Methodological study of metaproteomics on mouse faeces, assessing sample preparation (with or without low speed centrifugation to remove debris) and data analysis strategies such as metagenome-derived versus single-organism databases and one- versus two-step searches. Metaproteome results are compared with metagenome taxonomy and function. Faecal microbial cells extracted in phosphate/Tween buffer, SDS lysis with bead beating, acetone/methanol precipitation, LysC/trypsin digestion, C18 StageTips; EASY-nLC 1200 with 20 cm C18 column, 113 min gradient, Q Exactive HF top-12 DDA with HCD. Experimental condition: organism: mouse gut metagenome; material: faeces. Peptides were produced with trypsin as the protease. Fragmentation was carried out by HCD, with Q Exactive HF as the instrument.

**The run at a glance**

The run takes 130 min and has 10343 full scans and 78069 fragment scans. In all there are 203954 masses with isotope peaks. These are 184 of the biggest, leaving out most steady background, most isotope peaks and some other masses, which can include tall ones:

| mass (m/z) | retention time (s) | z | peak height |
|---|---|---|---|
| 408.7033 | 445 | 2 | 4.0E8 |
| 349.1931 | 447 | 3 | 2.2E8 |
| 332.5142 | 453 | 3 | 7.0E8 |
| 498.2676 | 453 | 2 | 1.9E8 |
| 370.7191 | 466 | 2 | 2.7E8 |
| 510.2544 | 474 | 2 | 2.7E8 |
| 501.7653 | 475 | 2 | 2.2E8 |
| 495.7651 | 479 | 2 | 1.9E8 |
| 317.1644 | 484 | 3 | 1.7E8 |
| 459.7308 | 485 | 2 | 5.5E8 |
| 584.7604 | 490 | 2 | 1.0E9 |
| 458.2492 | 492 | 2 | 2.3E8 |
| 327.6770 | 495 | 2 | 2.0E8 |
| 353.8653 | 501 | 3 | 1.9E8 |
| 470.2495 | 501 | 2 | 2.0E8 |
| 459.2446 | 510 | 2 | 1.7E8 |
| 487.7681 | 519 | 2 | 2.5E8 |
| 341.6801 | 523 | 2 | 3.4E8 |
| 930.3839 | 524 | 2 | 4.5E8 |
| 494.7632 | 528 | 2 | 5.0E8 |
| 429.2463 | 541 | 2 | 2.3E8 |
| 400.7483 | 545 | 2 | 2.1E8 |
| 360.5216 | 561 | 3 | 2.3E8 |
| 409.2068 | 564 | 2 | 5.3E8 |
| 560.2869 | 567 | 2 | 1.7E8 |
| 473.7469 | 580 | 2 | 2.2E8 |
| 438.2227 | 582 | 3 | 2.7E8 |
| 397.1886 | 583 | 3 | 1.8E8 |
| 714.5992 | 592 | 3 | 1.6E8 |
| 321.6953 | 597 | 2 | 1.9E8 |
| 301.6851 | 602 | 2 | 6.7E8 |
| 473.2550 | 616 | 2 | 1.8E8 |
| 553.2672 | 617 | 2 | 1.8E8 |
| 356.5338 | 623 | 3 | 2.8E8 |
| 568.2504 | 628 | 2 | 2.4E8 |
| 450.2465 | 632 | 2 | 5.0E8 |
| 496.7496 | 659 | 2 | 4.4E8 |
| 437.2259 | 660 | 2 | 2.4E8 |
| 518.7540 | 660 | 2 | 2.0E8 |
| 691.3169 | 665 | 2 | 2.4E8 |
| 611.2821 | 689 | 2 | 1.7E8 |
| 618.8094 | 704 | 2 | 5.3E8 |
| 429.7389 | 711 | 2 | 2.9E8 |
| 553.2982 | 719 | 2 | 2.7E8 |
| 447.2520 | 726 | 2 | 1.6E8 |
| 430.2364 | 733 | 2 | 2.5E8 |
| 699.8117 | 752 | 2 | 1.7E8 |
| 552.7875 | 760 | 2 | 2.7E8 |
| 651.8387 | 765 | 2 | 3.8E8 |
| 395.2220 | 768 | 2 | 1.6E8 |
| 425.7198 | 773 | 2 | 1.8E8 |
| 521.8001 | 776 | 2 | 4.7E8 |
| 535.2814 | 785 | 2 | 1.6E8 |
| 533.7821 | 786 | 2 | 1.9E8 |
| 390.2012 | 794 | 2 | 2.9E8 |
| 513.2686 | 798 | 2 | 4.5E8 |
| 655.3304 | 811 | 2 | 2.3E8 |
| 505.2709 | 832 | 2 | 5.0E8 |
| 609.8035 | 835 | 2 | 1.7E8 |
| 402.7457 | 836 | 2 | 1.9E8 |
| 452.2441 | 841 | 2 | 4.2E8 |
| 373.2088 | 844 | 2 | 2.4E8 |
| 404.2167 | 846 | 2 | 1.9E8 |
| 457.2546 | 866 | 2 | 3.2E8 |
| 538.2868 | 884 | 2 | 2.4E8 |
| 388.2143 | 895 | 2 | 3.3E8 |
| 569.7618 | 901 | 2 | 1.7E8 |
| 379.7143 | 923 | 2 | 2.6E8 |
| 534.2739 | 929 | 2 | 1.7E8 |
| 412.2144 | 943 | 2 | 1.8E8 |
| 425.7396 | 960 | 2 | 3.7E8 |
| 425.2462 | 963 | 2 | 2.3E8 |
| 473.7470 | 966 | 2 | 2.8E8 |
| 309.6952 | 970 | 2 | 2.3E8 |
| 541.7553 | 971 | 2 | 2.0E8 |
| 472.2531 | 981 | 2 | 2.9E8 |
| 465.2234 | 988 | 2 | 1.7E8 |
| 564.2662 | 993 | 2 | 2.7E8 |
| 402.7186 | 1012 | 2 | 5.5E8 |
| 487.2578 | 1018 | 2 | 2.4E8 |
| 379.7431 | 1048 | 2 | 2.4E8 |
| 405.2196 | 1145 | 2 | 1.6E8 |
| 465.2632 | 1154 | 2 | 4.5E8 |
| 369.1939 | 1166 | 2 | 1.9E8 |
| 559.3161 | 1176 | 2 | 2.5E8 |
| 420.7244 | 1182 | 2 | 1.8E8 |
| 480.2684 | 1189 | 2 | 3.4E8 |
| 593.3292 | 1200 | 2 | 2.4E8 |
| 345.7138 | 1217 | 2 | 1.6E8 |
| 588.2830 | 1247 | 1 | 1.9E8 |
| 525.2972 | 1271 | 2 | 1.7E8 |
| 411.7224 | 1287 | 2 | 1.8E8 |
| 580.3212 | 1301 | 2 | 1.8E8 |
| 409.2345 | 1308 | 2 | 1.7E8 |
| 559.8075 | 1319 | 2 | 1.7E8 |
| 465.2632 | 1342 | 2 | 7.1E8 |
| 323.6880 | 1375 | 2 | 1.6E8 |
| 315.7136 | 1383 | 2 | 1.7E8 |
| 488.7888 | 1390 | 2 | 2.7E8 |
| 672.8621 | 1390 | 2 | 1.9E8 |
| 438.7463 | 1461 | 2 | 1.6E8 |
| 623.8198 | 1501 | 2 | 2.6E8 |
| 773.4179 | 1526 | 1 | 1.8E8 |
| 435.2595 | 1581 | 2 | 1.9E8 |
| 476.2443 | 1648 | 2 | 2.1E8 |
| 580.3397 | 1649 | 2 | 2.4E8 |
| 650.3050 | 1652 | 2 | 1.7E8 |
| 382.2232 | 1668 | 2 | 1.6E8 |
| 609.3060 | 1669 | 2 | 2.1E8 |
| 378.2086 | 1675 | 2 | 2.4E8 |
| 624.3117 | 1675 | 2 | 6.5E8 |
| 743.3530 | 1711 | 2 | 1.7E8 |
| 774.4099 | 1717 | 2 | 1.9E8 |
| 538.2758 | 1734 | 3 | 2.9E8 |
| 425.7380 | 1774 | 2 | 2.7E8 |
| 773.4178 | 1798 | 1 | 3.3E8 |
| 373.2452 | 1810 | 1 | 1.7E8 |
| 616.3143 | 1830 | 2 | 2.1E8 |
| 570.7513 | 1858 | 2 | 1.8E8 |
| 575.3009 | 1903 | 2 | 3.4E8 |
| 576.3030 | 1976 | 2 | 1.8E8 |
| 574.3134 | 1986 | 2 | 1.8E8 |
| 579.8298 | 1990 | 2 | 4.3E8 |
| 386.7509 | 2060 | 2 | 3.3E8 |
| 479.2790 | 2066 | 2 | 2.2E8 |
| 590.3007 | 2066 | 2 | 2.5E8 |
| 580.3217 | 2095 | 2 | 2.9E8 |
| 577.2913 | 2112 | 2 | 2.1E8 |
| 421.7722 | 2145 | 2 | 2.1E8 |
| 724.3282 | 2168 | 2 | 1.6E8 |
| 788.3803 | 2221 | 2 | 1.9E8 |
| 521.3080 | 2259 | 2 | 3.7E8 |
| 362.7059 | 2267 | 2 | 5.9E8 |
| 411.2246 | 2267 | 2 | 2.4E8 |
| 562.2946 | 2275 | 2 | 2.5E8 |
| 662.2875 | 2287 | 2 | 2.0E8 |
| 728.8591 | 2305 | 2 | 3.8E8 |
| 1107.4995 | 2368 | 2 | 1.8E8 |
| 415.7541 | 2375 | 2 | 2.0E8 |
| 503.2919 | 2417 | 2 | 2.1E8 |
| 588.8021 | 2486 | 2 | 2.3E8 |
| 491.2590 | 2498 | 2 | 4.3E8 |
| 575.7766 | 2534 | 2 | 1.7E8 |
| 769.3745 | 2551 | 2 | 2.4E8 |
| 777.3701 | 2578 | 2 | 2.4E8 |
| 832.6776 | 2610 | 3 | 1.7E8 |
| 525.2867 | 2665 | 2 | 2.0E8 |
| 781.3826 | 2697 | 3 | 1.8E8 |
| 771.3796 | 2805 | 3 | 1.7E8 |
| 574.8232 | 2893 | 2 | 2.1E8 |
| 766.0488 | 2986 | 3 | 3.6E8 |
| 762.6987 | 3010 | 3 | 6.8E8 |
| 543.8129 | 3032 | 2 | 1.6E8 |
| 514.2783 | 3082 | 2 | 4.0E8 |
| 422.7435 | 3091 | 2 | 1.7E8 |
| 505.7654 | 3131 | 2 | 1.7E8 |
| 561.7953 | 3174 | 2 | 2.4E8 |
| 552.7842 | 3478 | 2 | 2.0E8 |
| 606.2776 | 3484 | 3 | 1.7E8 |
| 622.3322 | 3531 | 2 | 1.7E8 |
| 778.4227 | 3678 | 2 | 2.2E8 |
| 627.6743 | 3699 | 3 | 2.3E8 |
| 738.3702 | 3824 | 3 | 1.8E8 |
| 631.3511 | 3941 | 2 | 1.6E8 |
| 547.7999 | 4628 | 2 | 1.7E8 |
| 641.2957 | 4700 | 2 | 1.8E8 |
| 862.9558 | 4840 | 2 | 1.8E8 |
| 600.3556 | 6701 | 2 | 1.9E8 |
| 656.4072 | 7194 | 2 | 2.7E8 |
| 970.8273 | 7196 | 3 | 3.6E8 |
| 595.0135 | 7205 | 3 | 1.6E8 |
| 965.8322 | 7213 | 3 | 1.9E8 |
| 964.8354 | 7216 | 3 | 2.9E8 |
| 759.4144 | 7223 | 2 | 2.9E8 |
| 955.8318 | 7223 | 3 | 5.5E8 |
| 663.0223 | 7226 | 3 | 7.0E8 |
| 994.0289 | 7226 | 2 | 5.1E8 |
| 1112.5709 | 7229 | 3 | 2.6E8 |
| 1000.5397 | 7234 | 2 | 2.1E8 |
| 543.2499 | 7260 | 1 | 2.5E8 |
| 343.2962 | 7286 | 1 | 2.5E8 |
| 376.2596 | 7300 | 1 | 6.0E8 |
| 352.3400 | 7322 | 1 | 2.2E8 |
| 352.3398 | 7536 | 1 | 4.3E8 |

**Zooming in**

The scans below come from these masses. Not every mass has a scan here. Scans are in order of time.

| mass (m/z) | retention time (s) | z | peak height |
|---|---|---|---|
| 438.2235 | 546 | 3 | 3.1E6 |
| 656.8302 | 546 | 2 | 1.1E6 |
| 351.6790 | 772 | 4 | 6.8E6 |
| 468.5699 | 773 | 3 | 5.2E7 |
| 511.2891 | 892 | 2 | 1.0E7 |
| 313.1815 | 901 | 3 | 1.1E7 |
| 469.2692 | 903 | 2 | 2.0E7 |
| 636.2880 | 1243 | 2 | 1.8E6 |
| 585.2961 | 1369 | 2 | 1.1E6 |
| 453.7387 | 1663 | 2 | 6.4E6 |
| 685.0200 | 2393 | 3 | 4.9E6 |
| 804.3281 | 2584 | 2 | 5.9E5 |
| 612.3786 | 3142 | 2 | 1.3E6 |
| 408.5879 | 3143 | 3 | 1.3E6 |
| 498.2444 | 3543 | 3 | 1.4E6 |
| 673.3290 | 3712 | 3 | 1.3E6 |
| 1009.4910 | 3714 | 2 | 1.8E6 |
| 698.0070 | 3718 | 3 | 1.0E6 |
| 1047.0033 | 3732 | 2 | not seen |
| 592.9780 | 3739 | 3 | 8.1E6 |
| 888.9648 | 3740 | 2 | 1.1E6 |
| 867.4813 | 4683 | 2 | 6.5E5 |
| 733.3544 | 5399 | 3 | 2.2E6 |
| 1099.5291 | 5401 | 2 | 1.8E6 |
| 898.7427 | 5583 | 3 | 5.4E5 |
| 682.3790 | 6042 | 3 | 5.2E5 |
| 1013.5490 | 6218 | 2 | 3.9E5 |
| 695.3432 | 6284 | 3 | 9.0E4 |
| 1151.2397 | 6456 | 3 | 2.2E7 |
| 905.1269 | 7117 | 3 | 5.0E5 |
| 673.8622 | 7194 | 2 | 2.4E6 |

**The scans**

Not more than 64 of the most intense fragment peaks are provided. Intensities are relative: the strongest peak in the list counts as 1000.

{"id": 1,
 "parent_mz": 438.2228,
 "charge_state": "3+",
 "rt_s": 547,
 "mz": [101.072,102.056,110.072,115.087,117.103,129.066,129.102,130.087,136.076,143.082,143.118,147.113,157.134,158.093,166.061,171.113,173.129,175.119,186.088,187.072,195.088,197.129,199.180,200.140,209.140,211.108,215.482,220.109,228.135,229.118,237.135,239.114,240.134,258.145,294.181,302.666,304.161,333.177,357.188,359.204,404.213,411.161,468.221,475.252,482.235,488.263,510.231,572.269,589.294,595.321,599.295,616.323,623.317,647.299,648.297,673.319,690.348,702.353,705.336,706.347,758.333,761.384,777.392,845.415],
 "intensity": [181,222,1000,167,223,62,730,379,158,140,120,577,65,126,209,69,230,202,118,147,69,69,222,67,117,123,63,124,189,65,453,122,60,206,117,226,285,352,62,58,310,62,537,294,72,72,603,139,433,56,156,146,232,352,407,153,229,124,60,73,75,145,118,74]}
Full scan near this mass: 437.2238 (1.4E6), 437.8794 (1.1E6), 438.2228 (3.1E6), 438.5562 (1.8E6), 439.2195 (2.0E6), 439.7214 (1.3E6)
Best candidate: VHSGEITNAAGEK (prob. 99%)
Matched peaks: 101.072 -> internal AG-CO | 102.056 -> immonium E | 110.072 -> immonium H | 115.087 -> internal AA-CO | 129.066 -> internal AG | 129.102 -> y1-H2O | 130.087 -> y1-NH3 | 143.082 -> internal AA | 147.113 -> y1 | 158.093 -> internal NA-CO | 186.088 -> internal NA | 187.072 -> internal GE | 209.140 -> a2 | 237.135 -> b2 | 258.145 -> y2-H2O | 333.177 -> y3 | 404.213 -> y4 | 411.161 -> internal HSGE | 475.252 -> y5 | 482.235 -> b10-NH3++ | 510.231 -> b5 | 572.269 -> y6-NH3 | 589.294 -> y6 | 595.321 -> a6 | 623.317 -> b6 | 673.319 -> y7-NH3 | 690.348 -> y7 | 706.347 -> b7-H2O

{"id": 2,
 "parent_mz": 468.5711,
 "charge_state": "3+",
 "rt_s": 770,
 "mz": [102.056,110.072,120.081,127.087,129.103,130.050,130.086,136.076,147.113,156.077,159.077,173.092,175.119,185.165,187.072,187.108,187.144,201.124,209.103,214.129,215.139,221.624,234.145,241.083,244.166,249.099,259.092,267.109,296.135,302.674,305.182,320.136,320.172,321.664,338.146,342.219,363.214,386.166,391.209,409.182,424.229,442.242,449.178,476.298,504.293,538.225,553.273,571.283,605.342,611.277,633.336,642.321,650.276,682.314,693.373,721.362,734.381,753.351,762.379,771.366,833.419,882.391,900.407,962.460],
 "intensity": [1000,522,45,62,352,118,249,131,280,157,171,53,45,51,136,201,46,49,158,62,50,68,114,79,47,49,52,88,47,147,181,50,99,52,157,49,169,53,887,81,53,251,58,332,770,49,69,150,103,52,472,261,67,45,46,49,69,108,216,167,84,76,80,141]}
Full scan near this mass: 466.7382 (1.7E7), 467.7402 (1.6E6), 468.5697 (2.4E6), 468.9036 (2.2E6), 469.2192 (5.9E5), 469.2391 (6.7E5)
Best candidate: RYAIEEAEHASK (prob. 99%)
Matched peaks: 102.056 -> immonium E | 110.072 -> immonium H | 129.103 -> y1-H2O | 130.086 -> y1-NH3 | 136.076 -> immonium Y | 147.113 -> y1 | 159.077 -> internal AS | 209.103 -> internal HA | 221.624 -> y4++ | 234.145 -> y2 | 241.083 -> internal EE-H2O | 249.099 -> internal EH-H2O | 259.092 -> internal EE | 267.109 -> internal EH | 296.135 -> internal HAS | 305.182 -> y3 | 320.136 -> internal AEH-H2O | 320.172 -> b2 | 321.664 -> y6++ | 338.146 -> internal AEH | 363.214 -> a3 | 391.209 -> b3 | 409.182 -> internal AEHA | 424.229 -> y4-H2O | 442.242 -> y4 | 476.298 -> a4 | 504.293 -> b4 | 553.273 -> y5-H2O | 571.283 -> y5 | 605.342 -> a5 | 633.336 -> b5 | 642.321 -> y6 | 734.381 -> a6 | 753.351 -> y7-H2O | 762.379 -> b6 | 771.366 -> y7 | 833.419 -> b7 | 882.391 -> y8-H2O | 900.407 -> y8 | 962.460 -> b8

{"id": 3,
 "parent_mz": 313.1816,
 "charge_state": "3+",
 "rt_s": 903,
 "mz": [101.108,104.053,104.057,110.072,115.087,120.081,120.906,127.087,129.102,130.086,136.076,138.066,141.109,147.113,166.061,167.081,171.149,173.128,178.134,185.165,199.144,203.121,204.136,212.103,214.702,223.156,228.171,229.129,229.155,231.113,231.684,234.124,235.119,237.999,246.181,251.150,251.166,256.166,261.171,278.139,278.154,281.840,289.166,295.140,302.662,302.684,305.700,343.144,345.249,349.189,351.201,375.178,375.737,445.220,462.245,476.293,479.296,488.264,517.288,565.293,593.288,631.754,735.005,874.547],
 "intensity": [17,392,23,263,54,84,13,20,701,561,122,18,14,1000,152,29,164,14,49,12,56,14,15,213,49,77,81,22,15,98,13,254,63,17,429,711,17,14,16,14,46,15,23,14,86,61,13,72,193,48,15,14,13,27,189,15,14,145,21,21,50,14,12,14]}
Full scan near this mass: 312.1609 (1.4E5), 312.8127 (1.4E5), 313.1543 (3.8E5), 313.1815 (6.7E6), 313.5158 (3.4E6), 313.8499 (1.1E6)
Best candidate: IHPNMVVK (prob. 98%)
Matched peaks: 101.108 -> immonium K | 104.053 -> immonium M | 110.072 -> immonium H | 129.102 -> y1-H2O | 130.086 -> y1-NH3 | 147.113 -> y1 | 171.149 -> internal VV-CO | 173.128 -> y3++ | 199.144 -> internal VV | 212.103 -> internal PN | 223.156 -> a2 | 228.171 -> y2-H2O | 229.155 -> y2-NH3 | 235.119 -> internal HP | 246.181 -> y2 | 251.150 -> b2 | 343.144 -> internal PNM | 345.249 -> y3 | 445.220 -> b4-NH3 | 462.245 -> b4 | 476.293 -> y4 | 565.293 -> a5 | 593.288 -> b5

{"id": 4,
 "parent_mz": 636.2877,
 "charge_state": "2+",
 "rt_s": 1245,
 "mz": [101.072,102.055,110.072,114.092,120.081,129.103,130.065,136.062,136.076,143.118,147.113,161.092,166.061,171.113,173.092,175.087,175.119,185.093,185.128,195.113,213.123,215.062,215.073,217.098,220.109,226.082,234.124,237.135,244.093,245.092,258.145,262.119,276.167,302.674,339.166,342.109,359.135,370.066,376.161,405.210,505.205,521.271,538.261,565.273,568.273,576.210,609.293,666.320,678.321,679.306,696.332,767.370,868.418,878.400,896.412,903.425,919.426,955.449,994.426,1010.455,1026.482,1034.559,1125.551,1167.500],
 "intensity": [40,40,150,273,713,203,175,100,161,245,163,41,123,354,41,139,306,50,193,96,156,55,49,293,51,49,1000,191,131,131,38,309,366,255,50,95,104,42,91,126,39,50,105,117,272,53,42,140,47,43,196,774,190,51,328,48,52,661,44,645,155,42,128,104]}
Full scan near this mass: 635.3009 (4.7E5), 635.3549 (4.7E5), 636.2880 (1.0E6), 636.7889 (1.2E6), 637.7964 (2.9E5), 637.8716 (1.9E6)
Best candidate: NFNEAQYETR (prob. 99%)
Matched peaks: 101.072 -> immonium Q | 102.055 -> immonium E | 120.081 -> immonium F | 136.076 -> immonium Y | 175.119 -> y1 | 226.082 -> internal NE-H2O | 234.124 -> a2 | 244.093 -> internal NE | 245.092 -> b2-NH3 | 262.119 -> b2 | 276.167 -> y2 | 359.135 -> b3-NH3 | 376.161 -> b3 | 405.210 -> y3 | 505.205 -> b4 | 568.273 -> y4 | 678.321 -> y5-H2O | 679.306 -> y5-NH3 | 696.332 -> y5 | 767.370 -> y6 | 878.400 -> y7-H2O | 896.412 -> y7 | 1010.455 -> y8

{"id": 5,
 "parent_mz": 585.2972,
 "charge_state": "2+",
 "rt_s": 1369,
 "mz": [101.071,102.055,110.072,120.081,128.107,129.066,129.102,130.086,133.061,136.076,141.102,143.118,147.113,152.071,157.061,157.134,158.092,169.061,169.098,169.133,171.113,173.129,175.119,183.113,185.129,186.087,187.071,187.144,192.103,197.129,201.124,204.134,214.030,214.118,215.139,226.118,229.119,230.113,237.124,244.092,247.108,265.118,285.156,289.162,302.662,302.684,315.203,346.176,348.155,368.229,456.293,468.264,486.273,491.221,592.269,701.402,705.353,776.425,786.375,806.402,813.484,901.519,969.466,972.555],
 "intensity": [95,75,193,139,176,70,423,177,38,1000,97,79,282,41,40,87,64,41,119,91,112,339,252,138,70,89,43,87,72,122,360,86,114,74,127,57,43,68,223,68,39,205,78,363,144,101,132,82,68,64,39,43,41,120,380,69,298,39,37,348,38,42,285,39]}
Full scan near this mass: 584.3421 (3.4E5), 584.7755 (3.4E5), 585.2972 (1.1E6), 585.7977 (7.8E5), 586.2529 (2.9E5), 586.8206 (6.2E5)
Best candidate: VTYTLTSDNR (prob. 99%)
Matched peaks: 136.076 -> immonium Y | 158.092 -> y1-NH3 | 173.129 -> a2 | 175.119 -> y1 | 183.113 -> b2-H2O | 187.144 -> internal TL-CO | 197.129 -> internal TL-H2O | 201.124 -> b2 | 215.139 -> internal TL | 237.124 -> internal TY-CO | 247.108 -> internal TY-H2O | 265.118 -> internal TY | 289.162 -> y2 | 346.176 -> b3-H2O | 491.221 -> y4 | 592.269 -> y5 | 705.353 -> y6 | 806.402 -> y7 | 969.466 -> y8

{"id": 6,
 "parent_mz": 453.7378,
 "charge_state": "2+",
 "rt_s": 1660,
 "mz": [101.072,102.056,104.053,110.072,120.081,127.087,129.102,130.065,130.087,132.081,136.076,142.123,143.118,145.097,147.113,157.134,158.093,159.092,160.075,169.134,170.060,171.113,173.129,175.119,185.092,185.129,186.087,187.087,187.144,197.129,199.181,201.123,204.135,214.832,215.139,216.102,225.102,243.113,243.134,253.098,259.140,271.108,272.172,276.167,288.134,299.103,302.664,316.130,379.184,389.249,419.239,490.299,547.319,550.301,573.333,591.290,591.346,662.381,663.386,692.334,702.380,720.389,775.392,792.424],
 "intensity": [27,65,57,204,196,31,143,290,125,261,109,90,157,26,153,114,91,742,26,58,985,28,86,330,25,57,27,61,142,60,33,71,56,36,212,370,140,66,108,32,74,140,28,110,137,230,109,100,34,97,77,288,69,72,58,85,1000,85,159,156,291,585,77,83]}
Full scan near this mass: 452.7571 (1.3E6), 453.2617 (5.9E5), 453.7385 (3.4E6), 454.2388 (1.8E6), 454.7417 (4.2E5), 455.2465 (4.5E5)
Best candidate: WETTLTR (prob. 50%) or WETTITR (prob. 50%)
Leucine and isoleucine cannot be told apart here.
Matched peaks (first sequence): 102.056 -> immonium E | 158.093 -> y1-NH3 | 159.092 -> immonium W | 175.119 -> y1 | 259.140 -> y2-NH3 | 276.167 -> y2 | 288.134 -> a2 | 316.130 -> b2 | 389.249 -> y3 | 490.299 -> y4 | 573.333 -> y5-H2O | 591.346 -> y5 | 702.380 -> y6-H2O | 720.389 -> y6

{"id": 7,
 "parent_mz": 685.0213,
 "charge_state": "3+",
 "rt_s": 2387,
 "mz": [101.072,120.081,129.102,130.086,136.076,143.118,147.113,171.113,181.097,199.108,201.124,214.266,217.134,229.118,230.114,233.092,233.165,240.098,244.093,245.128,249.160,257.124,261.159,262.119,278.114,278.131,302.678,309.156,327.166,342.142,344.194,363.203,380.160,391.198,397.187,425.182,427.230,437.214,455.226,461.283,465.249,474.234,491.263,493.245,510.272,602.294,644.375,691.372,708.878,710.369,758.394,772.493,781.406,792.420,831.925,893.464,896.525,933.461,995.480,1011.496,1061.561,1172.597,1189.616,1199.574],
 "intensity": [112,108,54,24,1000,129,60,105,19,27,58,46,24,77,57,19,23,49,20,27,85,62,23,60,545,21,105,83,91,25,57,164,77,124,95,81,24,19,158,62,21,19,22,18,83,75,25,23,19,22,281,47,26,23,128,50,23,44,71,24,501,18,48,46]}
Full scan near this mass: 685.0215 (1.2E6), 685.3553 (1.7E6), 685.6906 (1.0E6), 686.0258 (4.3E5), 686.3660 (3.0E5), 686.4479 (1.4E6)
Best candidate: GGYIFPTQQPATTTEASRK (prob. 99%)
Matched peaks: 101.072 -> immonium Q | 120.081 -> immonium F | 129.102 -> y1-H2O | 130.086 -> y1-NH3 | 136.076 -> immonium Y | 147.113 -> y1 | 171.113 -> internal PT-CO | 181.097 -> internal PT-H2O | 199.108 -> internal PT | 217.134 -> internal FP-CO | 230.114 -> internal TQ | 233.165 -> internal IF-CO | 245.128 -> internal FP | 257.124 -> internal QQ | 261.159 -> internal IF | 278.114 -> b3 | 309.156 -> internal PTQ-H2O | 327.166 -> internal PTQ | 363.203 -> a4 | 391.198 -> b4 | 455.226 -> internal PTQQ | 461.283 -> y4 | 474.234 -> internal FPTQ | 691.372 -> y6 | 758.394 -> y14++ | 792.420 -> y7 | 831.925 -> y15++ | 893.464 -> y8 | 1061.561 -> y10 | 1172.597 -> y11-NH3 | 1189.616 -> y11

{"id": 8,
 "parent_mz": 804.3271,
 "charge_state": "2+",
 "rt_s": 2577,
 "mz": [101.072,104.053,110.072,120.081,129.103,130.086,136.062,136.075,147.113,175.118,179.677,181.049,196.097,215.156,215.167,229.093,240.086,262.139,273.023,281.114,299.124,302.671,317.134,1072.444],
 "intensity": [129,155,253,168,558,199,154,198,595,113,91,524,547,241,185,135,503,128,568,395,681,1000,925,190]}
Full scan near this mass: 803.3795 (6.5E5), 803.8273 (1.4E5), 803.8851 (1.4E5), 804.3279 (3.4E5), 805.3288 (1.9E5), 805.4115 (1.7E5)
Best candidate: unknown

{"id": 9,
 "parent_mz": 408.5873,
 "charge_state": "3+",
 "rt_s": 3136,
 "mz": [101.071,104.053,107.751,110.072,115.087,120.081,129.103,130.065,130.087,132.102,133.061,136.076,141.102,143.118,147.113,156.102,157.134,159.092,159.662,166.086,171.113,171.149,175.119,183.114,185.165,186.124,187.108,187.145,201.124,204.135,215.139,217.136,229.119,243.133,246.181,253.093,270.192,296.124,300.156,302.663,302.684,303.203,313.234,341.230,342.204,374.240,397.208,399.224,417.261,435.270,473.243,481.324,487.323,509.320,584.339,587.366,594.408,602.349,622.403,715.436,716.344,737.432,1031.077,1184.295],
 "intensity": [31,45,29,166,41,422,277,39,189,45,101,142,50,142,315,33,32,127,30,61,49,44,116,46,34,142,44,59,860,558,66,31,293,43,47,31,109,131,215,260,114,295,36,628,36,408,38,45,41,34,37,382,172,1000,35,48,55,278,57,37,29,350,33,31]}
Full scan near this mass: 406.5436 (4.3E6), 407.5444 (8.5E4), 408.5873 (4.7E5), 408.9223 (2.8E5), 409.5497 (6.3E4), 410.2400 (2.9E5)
Best candidate: RIAPALDIAVGK (prob. 98%)
Matched peaks: 129.103 -> y1-H2O | 130.087 -> y1-NH3 | 143.118 -> internal AV-CO | 147.113 -> y1 | 171.113 -> internal AV | 186.124 -> y2-H2O | 187.108 -> y2-NH3 | 201.124 -> internal LD-CO | 204.135 -> y2 | 229.119 -> internal LD | 270.192 -> b2 | 300.156 -> internal ALD | 303.203 -> y3 | 313.234 -> a3 | 341.230 -> b3 | 342.204 -> internal LDI | 374.240 -> y4 | 397.208 -> internal PALD | 399.224 -> internal DIAV | 481.324 -> a5 | 487.323 -> y5 | 509.320 -> b5 | 584.339 -> y6-H2O | 594.408 -> a6 | 602.349 -> y6 | 622.403 -> b6 | 715.436 -> y7 | 737.432 -> b7

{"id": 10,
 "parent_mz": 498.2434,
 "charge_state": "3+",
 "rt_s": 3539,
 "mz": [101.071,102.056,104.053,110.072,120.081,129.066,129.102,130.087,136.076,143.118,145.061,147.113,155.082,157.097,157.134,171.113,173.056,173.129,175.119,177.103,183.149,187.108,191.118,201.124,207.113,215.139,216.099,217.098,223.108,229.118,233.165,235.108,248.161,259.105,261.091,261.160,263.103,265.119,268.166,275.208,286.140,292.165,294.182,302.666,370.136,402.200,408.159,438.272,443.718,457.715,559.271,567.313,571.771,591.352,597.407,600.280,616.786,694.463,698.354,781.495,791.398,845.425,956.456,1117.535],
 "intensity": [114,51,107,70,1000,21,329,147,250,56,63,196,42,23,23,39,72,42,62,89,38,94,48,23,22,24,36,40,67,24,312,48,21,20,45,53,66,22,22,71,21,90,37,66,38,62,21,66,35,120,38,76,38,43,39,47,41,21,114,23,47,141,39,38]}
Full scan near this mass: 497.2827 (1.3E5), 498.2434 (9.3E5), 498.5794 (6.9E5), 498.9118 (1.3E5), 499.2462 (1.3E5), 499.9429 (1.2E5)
Best candidate: LFDGSQFMEYKK (prob. 99%)
Matched peaks: 101.071 -> immonium Q | 102.056 -> immonium E | 104.053 -> immonium M | 120.081 -> immonium F | 129.102 -> y1-H2O | 130.087 -> y1-NH3 | 136.076 -> immonium Y | 145.061 -> internal GS | 147.113 -> y1 | 173.056 -> internal DG | 216.099 -> internal SQ | 233.165 -> a2 | 235.108 -> internal FD-CO | 261.091 -> internal ME | 261.160 -> b2 | 263.103 -> internal FD | 275.208 -> y2 | 292.165 -> internal YK | 408.159 -> internal FME | 438.272 -> y3 | 559.271 -> y9++ | 567.313 -> y4 | 616.786 -> y10++ | 698.354 -> y5 | 845.425 -> y6 | 956.456 -> y7-NH3 | 1117.535 -> y9

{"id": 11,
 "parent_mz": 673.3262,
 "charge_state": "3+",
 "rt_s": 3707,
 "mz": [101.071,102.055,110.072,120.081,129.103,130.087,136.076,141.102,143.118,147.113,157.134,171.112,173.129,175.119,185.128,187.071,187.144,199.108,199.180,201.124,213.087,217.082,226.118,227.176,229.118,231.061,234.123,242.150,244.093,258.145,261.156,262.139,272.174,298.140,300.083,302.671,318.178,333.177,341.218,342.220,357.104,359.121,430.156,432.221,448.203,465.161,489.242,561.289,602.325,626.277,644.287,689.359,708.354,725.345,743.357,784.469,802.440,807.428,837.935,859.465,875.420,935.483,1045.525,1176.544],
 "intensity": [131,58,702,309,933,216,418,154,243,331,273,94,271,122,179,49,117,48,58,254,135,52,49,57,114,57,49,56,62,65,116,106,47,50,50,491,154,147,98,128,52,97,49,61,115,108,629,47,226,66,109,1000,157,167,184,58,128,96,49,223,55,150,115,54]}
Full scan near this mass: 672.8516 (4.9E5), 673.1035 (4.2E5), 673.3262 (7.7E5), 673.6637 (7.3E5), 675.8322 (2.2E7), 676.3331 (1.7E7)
Best candidate: LADGADTVVDDSGISLGNGNK (prob. 99%)
Matched peaks: 129.103 -> y1-H2O | 130.087 -> y1-NH3 | 147.113 -> y1 | 157.134 -> a2 | 185.128 -> b2 | 244.093 -> internal ADG | 258.145 -> internal SGI | 261.156 -> y2 | 318.178 -> y3 | 359.121 -> internal DGAD | 432.221 -> y4 | 489.242 -> y5 | 602.325 -> y6 | 626.277 -> b7-H2O | 644.287 -> b7 | 689.359 -> y7 | 725.345 -> b8-H2O | 743.357 -> b8 | 802.440 -> y8 | 859.465 -> y9 | 1176.544 -> y12

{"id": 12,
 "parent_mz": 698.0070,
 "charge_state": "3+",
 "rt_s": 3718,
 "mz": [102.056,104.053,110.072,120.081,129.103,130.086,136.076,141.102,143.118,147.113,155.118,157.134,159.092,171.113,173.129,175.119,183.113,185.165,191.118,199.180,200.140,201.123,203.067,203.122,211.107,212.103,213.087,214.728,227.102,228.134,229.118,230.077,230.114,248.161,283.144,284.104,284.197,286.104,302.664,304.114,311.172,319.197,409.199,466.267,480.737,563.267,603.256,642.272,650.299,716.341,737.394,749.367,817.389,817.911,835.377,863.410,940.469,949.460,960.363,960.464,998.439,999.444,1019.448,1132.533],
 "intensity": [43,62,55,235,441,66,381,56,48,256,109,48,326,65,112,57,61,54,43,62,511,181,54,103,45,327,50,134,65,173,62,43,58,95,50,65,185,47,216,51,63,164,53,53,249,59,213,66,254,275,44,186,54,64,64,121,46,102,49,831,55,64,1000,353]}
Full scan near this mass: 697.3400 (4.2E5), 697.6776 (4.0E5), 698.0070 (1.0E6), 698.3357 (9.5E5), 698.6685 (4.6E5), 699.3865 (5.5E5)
Best candidate: RGMEELTSDIPNVSEDATK (prob. 90%)
Matched peaks: 102.056 -> immonium E | 104.053 -> immonium M | 129.103 -> y1-H2O | 130.086 -> y1-NH3 | 147.113 -> y1 | 201.123 -> internal DI-CO | 203.067 -> internal SD | 212.103 -> internal PN | 229.118 -> internal DI | 248.161 -> y2 | 286.104 -> internal TSD-H2O | 304.114 -> internal TSD | 311.172 -> internal PNV | 319.197 -> y3 | 409.199 -> b7++ | 480.737 -> y9++ | 563.267 -> y5 | 603.256 -> b5 | 642.272 -> internal PNVSED | 650.299 -> y6 | 716.341 -> b6 | 749.367 -> y7 | 817.389 -> b7 | 863.410 -> y8 | 960.464 -> y9 | 1019.448 -> b9 | 1132.533 -> b10

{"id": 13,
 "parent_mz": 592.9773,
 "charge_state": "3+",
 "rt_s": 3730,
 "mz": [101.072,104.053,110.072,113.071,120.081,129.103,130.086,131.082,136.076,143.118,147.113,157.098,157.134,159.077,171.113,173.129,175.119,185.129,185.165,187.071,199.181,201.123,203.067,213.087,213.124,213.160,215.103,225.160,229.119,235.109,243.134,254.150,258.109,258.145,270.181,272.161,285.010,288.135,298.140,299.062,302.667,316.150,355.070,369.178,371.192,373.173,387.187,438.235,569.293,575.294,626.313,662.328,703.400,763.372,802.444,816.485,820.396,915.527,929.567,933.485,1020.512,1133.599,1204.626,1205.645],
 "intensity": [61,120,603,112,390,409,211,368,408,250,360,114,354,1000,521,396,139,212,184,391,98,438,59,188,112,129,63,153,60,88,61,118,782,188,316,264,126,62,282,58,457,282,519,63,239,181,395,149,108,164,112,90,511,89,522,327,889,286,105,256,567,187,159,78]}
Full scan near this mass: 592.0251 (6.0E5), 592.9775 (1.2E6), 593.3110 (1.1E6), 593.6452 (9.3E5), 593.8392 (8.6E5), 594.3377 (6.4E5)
Best candidate: TGVDSLAISIGTSHGAYK (prob. 99%)
Matched peaks: 110.072 -> immonium H | 129.103 -> y1-H2O | 130.086 -> y1-NH3 | 131.082 -> a2 | 136.076 -> immonium Y | 147.113 -> y1 | 159.077 -> b2 | 254.150 -> internal SLA-H2O | 258.145 -> b3 | 272.161 -> internal SLA | 298.140 -> internal DSL-H2O | 316.150 -> internal DSL | 373.173 -> b4 | 387.187 -> internal DSLA | 438.235 -> y4 | 575.294 -> y5 | 626.313 -> b7-H2O | 662.328 -> y6 | 763.372 -> y7 | 820.396 -> y8 | 933.485 -> y9 | 1020.512 -> y10 | 1133.599 -> y11 | 1204.626 -> y12

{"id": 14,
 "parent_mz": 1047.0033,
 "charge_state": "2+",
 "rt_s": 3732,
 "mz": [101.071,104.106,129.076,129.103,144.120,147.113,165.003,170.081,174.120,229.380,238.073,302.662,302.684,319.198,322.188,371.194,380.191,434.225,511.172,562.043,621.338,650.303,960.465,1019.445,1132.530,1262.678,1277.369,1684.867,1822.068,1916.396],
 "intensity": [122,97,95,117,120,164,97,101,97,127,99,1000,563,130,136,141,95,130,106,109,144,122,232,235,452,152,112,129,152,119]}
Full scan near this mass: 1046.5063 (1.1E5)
Best candidate: RGMEELTSDIPNVSEDATK selected as M+1 (prob. 90%)
Matched peaks: 129.103 -> y1-H2O | 147.113 -> y1 | 319.198 -> y3 | 434.225 -> y4 | 650.303 -> y6 | 960.465 -> y9 | 1019.445 -> b9 | 1132.530 -> b10

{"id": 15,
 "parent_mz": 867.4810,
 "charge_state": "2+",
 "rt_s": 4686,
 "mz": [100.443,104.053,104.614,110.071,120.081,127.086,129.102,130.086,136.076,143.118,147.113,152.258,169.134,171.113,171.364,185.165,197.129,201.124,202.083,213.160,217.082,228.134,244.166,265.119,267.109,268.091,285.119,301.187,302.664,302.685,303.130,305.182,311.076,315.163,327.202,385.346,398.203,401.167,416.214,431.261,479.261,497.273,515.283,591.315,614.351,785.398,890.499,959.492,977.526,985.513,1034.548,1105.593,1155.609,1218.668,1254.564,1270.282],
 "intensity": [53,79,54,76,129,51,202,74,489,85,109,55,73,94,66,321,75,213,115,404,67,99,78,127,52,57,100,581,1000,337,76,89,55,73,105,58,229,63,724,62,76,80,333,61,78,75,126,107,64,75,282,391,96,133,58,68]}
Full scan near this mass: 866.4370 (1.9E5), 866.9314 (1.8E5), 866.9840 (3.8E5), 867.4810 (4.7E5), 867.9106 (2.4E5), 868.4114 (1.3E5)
Best candidate: KGESIIFSAGLSEVAPK selected as M+1 (prob. 80%)
Matched peaks: 120.081 -> immonium F | 129.102 -> y1-H2O | 130.086 -> y1-NH3 | 147.113 -> y1 | 244.166 -> y2 | 315.163 -> b3 | 497.273 -> b5-H2O | 515.283 -> b5 | 1105.593 -> y11 | 1218.668 -> y12

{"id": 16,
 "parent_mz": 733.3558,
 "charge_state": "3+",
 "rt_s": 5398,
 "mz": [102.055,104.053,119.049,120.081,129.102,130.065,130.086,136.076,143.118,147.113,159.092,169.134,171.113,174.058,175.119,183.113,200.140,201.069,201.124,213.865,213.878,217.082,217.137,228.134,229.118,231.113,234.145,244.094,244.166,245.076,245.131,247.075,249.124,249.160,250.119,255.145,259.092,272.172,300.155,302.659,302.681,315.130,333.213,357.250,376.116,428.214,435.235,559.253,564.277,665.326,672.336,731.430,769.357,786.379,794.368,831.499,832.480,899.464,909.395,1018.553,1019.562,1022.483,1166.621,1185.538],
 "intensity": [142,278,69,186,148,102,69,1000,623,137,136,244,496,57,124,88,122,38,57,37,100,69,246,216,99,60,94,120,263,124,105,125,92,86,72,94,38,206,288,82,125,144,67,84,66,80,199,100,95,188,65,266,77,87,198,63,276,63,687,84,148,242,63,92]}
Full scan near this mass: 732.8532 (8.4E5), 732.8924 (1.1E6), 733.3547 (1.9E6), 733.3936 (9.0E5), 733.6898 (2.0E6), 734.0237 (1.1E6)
Best candidate: LMNEAININYIDETEYPR (prob. 99%)
Matched peaks: 102.055 -> immonium E | 104.053 -> immonium M | 136.076 -> immonium Y | 175.119 -> y1 | 200.140 -> internal IN-CO | 201.124 -> internal ID-CO | 217.082 -> internal DE-CO | 217.137 -> a2 | 228.134 -> internal IN | 229.118 -> internal ID | 244.094 -> internal NE | 245.076 -> internal DE | 245.131 -> b2 | 255.145 -> y2-NH3 | 272.172 -> y2 | 315.130 -> internal NEA | 428.214 -> internal NEAI | 435.235 -> y3 | 559.253 -> b5 | 564.277 -> y4 | 665.326 -> y5 | 672.336 -> b6 | 769.357 -> b7-NH3 | 786.379 -> b7 | 794.368 -> y6 | 899.464 -> b8 | 909.395 -> y7 | 1022.483 -> y8 | 1185.538 -> y9

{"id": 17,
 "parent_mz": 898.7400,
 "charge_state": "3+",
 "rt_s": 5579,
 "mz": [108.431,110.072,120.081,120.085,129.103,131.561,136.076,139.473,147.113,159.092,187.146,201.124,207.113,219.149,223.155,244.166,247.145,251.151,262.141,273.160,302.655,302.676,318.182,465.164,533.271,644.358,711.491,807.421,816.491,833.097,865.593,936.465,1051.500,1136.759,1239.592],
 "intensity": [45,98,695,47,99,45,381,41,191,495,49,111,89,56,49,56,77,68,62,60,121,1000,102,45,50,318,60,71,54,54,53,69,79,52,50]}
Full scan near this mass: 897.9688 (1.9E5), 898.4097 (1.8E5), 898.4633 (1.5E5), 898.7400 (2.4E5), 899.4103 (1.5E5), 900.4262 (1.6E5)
Best candidate: FSDDISDRFSNTAWDEYPLTADK selected as M+1 (prob. 75%) or FSDDISDRFSN[+0.9840]TAWDEYPLTADK (prob. 15%)
Deamidation and a 13C precursor both add about 1 Da.
Matched peaks (first sequence): 120.081 -> immonium F | 129.103 -> y1-H2O | 136.076 -> immonium Y | 147.113 -> y1 | 159.092 -> immonium W | 201.124 -> internal IS | 207.113 -> a2 | 262.141 -> y2 | 465.164 -> b4 | 644.358 -> y6 | 807.421 -> y7 | 936.465 -> y8 | 1051.500 -> y9

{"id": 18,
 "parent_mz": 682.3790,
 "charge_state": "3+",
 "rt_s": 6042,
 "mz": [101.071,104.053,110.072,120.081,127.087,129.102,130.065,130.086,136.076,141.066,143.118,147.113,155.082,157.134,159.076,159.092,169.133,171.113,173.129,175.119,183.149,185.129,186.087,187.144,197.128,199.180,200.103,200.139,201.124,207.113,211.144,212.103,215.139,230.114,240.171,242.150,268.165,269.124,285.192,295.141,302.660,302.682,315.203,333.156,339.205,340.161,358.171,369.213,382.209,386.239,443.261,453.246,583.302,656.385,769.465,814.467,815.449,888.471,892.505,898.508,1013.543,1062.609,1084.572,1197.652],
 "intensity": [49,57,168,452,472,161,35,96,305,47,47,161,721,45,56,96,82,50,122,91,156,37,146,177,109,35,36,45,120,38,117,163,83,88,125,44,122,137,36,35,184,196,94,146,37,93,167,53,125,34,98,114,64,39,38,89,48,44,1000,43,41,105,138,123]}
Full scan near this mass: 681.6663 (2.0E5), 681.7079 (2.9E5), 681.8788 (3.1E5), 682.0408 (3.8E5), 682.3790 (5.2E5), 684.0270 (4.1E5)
Best candidate: GPIFANFVLADEINRAPAK selected as M+2 (prob. 99%)
Matched peaks: 120.081 -> immonium F | 127.087 -> a2 | 129.102 -> y1-H2O | 130.086 -> y1-NH3 | 147.113 -> y1 | 155.082 -> b2 | 200.139 -> y2-H2O | 201.124 -> y2-NH3 | 240.171 -> a3 | 268.165 -> b3 | 315.203 -> y3 | 333.156 -> internal FAN | 369.213 -> y4-NH3 | 386.239 -> y4 | 656.385 -> y6 | 769.465 -> y7 | 888.471 -> y16++ | 898.508 -> y8 | 1013.543 -> y9 | 1084.572 -> y10 | 1197.652 -> y11

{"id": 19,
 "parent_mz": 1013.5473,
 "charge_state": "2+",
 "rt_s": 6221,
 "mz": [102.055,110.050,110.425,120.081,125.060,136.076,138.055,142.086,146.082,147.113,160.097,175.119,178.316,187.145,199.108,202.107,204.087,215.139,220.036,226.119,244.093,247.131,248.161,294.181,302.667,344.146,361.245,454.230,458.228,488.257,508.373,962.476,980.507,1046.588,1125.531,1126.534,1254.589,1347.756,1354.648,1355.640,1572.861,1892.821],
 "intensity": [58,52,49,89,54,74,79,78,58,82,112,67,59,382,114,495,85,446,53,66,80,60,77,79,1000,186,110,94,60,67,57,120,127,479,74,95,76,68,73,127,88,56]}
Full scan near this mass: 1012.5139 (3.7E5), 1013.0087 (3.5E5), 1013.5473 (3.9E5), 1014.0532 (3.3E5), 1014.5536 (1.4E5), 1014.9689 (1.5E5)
Best candidate: TPAPSPQTSLPNPITYLTK (prob. 90%)
Matched peaks: 136.076 -> immonium Y | 147.113 -> y1 | 199.108 -> b2 | 248.161 -> y2 | 361.245 -> y3 | 454.230 -> b5 | 980.507 -> b10 | 1046.588 -> y9 | 1347.756 -> y12 | 1572.861 -> y14

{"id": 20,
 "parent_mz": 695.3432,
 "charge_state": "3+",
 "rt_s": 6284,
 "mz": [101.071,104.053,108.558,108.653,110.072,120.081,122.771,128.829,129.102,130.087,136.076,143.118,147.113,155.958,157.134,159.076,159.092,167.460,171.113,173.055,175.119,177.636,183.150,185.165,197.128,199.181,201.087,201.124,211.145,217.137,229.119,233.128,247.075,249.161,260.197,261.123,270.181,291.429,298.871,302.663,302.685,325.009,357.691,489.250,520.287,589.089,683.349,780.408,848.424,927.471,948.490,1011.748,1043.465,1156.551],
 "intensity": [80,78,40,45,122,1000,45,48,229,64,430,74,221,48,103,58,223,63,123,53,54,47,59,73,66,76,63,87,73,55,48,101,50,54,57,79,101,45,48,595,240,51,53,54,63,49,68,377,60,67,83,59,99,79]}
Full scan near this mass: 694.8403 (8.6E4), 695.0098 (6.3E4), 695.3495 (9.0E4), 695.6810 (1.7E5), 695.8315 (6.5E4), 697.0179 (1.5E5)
Best candidate: DIDEREDVALFPYFTPR selected as M+1 (prob. 90%)
Matched peaks: 120.081 -> immonium F | 136.076 -> immonium Y | 175.119 -> y1 | 201.124 -> a2 | 229.119 -> b2 | 520.287 -> y4 | 683.349 -> y5 | 780.408 -> y6 | 927.471 -> y7 | 1043.465 -> b9 | 1156.551 -> b10

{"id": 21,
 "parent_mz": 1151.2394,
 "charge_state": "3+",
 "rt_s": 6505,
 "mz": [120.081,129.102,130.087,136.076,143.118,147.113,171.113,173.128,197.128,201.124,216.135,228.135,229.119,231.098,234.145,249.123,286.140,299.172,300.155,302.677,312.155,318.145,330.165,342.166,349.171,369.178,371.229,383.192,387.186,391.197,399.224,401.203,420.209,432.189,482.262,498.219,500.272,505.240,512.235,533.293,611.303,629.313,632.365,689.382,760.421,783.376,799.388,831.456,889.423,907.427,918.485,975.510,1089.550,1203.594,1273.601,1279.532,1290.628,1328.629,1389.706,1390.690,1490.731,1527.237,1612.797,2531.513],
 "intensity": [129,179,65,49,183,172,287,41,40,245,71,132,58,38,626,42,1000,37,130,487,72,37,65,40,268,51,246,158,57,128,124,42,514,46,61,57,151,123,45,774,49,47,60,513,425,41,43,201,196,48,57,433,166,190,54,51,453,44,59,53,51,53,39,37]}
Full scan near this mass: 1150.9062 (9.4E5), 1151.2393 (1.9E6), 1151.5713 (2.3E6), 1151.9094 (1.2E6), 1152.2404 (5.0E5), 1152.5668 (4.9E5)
Best candidate: none found

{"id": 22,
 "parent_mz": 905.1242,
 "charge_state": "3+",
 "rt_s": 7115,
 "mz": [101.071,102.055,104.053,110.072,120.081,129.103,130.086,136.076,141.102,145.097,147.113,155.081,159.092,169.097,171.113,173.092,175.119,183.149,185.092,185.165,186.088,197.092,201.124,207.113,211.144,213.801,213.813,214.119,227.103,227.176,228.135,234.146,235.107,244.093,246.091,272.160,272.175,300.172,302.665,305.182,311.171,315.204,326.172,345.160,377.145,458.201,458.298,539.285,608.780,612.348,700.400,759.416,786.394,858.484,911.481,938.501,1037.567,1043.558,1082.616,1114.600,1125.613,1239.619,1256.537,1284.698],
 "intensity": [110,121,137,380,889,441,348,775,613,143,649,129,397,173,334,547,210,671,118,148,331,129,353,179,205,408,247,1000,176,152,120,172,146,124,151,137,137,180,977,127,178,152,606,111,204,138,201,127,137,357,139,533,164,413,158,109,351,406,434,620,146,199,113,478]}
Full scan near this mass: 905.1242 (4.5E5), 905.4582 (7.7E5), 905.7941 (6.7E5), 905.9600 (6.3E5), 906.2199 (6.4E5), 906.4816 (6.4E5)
Best candidate: VNPIDFENSEGNIGIANAVFGHLASK (prob. 90%)
Matched peaks: 102.055 -> immonium E | 110.072 -> immonium H | 120.081 -> immonium F | 129.103 -> y1-H2O | 130.086 -> y1-NH3 | 147.113 -> y1 | 197.092 -> b2-NH3 | 201.124 -> y4-NH3++ | 214.119 -> b2 | 234.146 -> y2 | 272.160 -> internal LAS | 305.182 -> y3 | 311.171 -> b3 | 326.172 -> internal PID | 539.285 -> b5 | 612.348 -> y6 | 759.416 -> y7 | 858.484 -> y8 | 1043.558 -> y10 | 1114.600 -> y11 | 1284.698 -> y13

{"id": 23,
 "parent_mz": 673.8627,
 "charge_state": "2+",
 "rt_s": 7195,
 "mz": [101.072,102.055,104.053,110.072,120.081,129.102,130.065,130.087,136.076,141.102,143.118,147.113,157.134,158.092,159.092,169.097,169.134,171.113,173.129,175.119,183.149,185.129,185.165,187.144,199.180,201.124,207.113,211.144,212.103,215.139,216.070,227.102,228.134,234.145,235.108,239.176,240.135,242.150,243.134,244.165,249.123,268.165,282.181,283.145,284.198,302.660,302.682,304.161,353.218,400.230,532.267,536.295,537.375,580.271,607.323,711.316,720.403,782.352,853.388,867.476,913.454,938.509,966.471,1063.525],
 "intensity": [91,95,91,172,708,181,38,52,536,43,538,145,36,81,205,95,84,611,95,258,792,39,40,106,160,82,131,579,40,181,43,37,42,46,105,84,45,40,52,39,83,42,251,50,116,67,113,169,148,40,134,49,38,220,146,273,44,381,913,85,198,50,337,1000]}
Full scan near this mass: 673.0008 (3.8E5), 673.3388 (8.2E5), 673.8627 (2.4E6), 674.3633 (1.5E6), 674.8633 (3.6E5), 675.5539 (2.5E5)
Best candidate: GILPLAAMFEER (prob. 99%)
Matched peaks: 102.055 -> immonium E | 104.053 -> immonium M | 120.081 -> immonium F | 143.118 -> a2 | 157.134 -> internal LA-CO | 158.092 -> y1-NH3 | 171.113 -> b2 | 175.119 -> y1 | 183.149 -> internal LP-CO | 185.129 -> internal LA | 211.144 -> internal LP | 282.181 -> internal PLA | 284.198 -> b3 | 304.161 -> y2 | 353.218 -> internal PLAA | 532.267 -> y9++ | 580.271 -> y4 | 711.316 -> y5 | 782.352 -> y6 | 853.388 -> y7 | 966.471 -> y8 | 1063.525 -> y9

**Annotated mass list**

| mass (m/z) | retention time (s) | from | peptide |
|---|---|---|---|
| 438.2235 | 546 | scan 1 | VHSGEITNAAGEK |
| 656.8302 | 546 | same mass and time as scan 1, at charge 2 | VHSGEITNAAGEK |
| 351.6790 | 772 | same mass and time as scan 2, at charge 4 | RYAIEEAEHASK |
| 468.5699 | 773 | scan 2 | RYAIEEAEHASK |
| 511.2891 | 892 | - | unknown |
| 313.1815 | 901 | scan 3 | IHPNMVVK |
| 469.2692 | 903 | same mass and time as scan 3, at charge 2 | IHPNMVVK |
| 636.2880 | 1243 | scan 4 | NFNEAQYETR |
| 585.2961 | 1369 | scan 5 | VTYTLTSDNR |
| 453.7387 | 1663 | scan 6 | WETTLTR (I or L uncertain) |
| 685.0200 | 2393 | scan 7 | GGYIFPTQQPATTTEASRK |
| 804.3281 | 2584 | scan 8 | unknown |
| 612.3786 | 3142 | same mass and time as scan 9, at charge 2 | RIAPALDIAVGK |
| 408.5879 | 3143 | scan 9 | RIAPALDIAVGK |
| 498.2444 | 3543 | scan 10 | LFDGSQFMEYKK |
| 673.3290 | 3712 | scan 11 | LADGADTVVDDSGISLGNGNK |
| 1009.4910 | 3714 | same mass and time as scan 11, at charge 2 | LADGADTVVDDSGISLGNGNK |
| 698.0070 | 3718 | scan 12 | RGMEELTSDIPNVSEDATK |
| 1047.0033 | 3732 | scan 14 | RGMEELTSDIPNVSEDATK selected as M+1 |
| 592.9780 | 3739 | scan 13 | TGVDSLAISIGTSHGAYK |
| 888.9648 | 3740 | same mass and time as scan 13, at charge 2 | TGVDSLAISIGTSHGAYK |
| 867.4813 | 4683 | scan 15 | KGESIIFSAGLSEVAPK selected as M+1 (uncertain) |
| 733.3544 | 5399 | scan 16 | LMNEAININYIDETEYPR |
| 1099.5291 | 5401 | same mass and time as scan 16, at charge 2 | LMNEAININYIDETEYPR |
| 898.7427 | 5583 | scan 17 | FSDDISDRFSNTAWDEYPLTADK selected as M+1 (uncertain) |
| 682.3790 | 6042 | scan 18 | GPIFANFVLADEINRAPAK selected as M+2 |
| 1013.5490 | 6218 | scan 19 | TPAPSPQTSLPNPITYLTK |
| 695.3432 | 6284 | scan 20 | DIDEREDVALFPYFTPR selected as M+1 |
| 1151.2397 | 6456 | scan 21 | unknown |
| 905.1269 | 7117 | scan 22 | VNPIDFENSEGNIGIANAVFGHLASK |
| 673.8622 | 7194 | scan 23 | GILPLAAMFEER |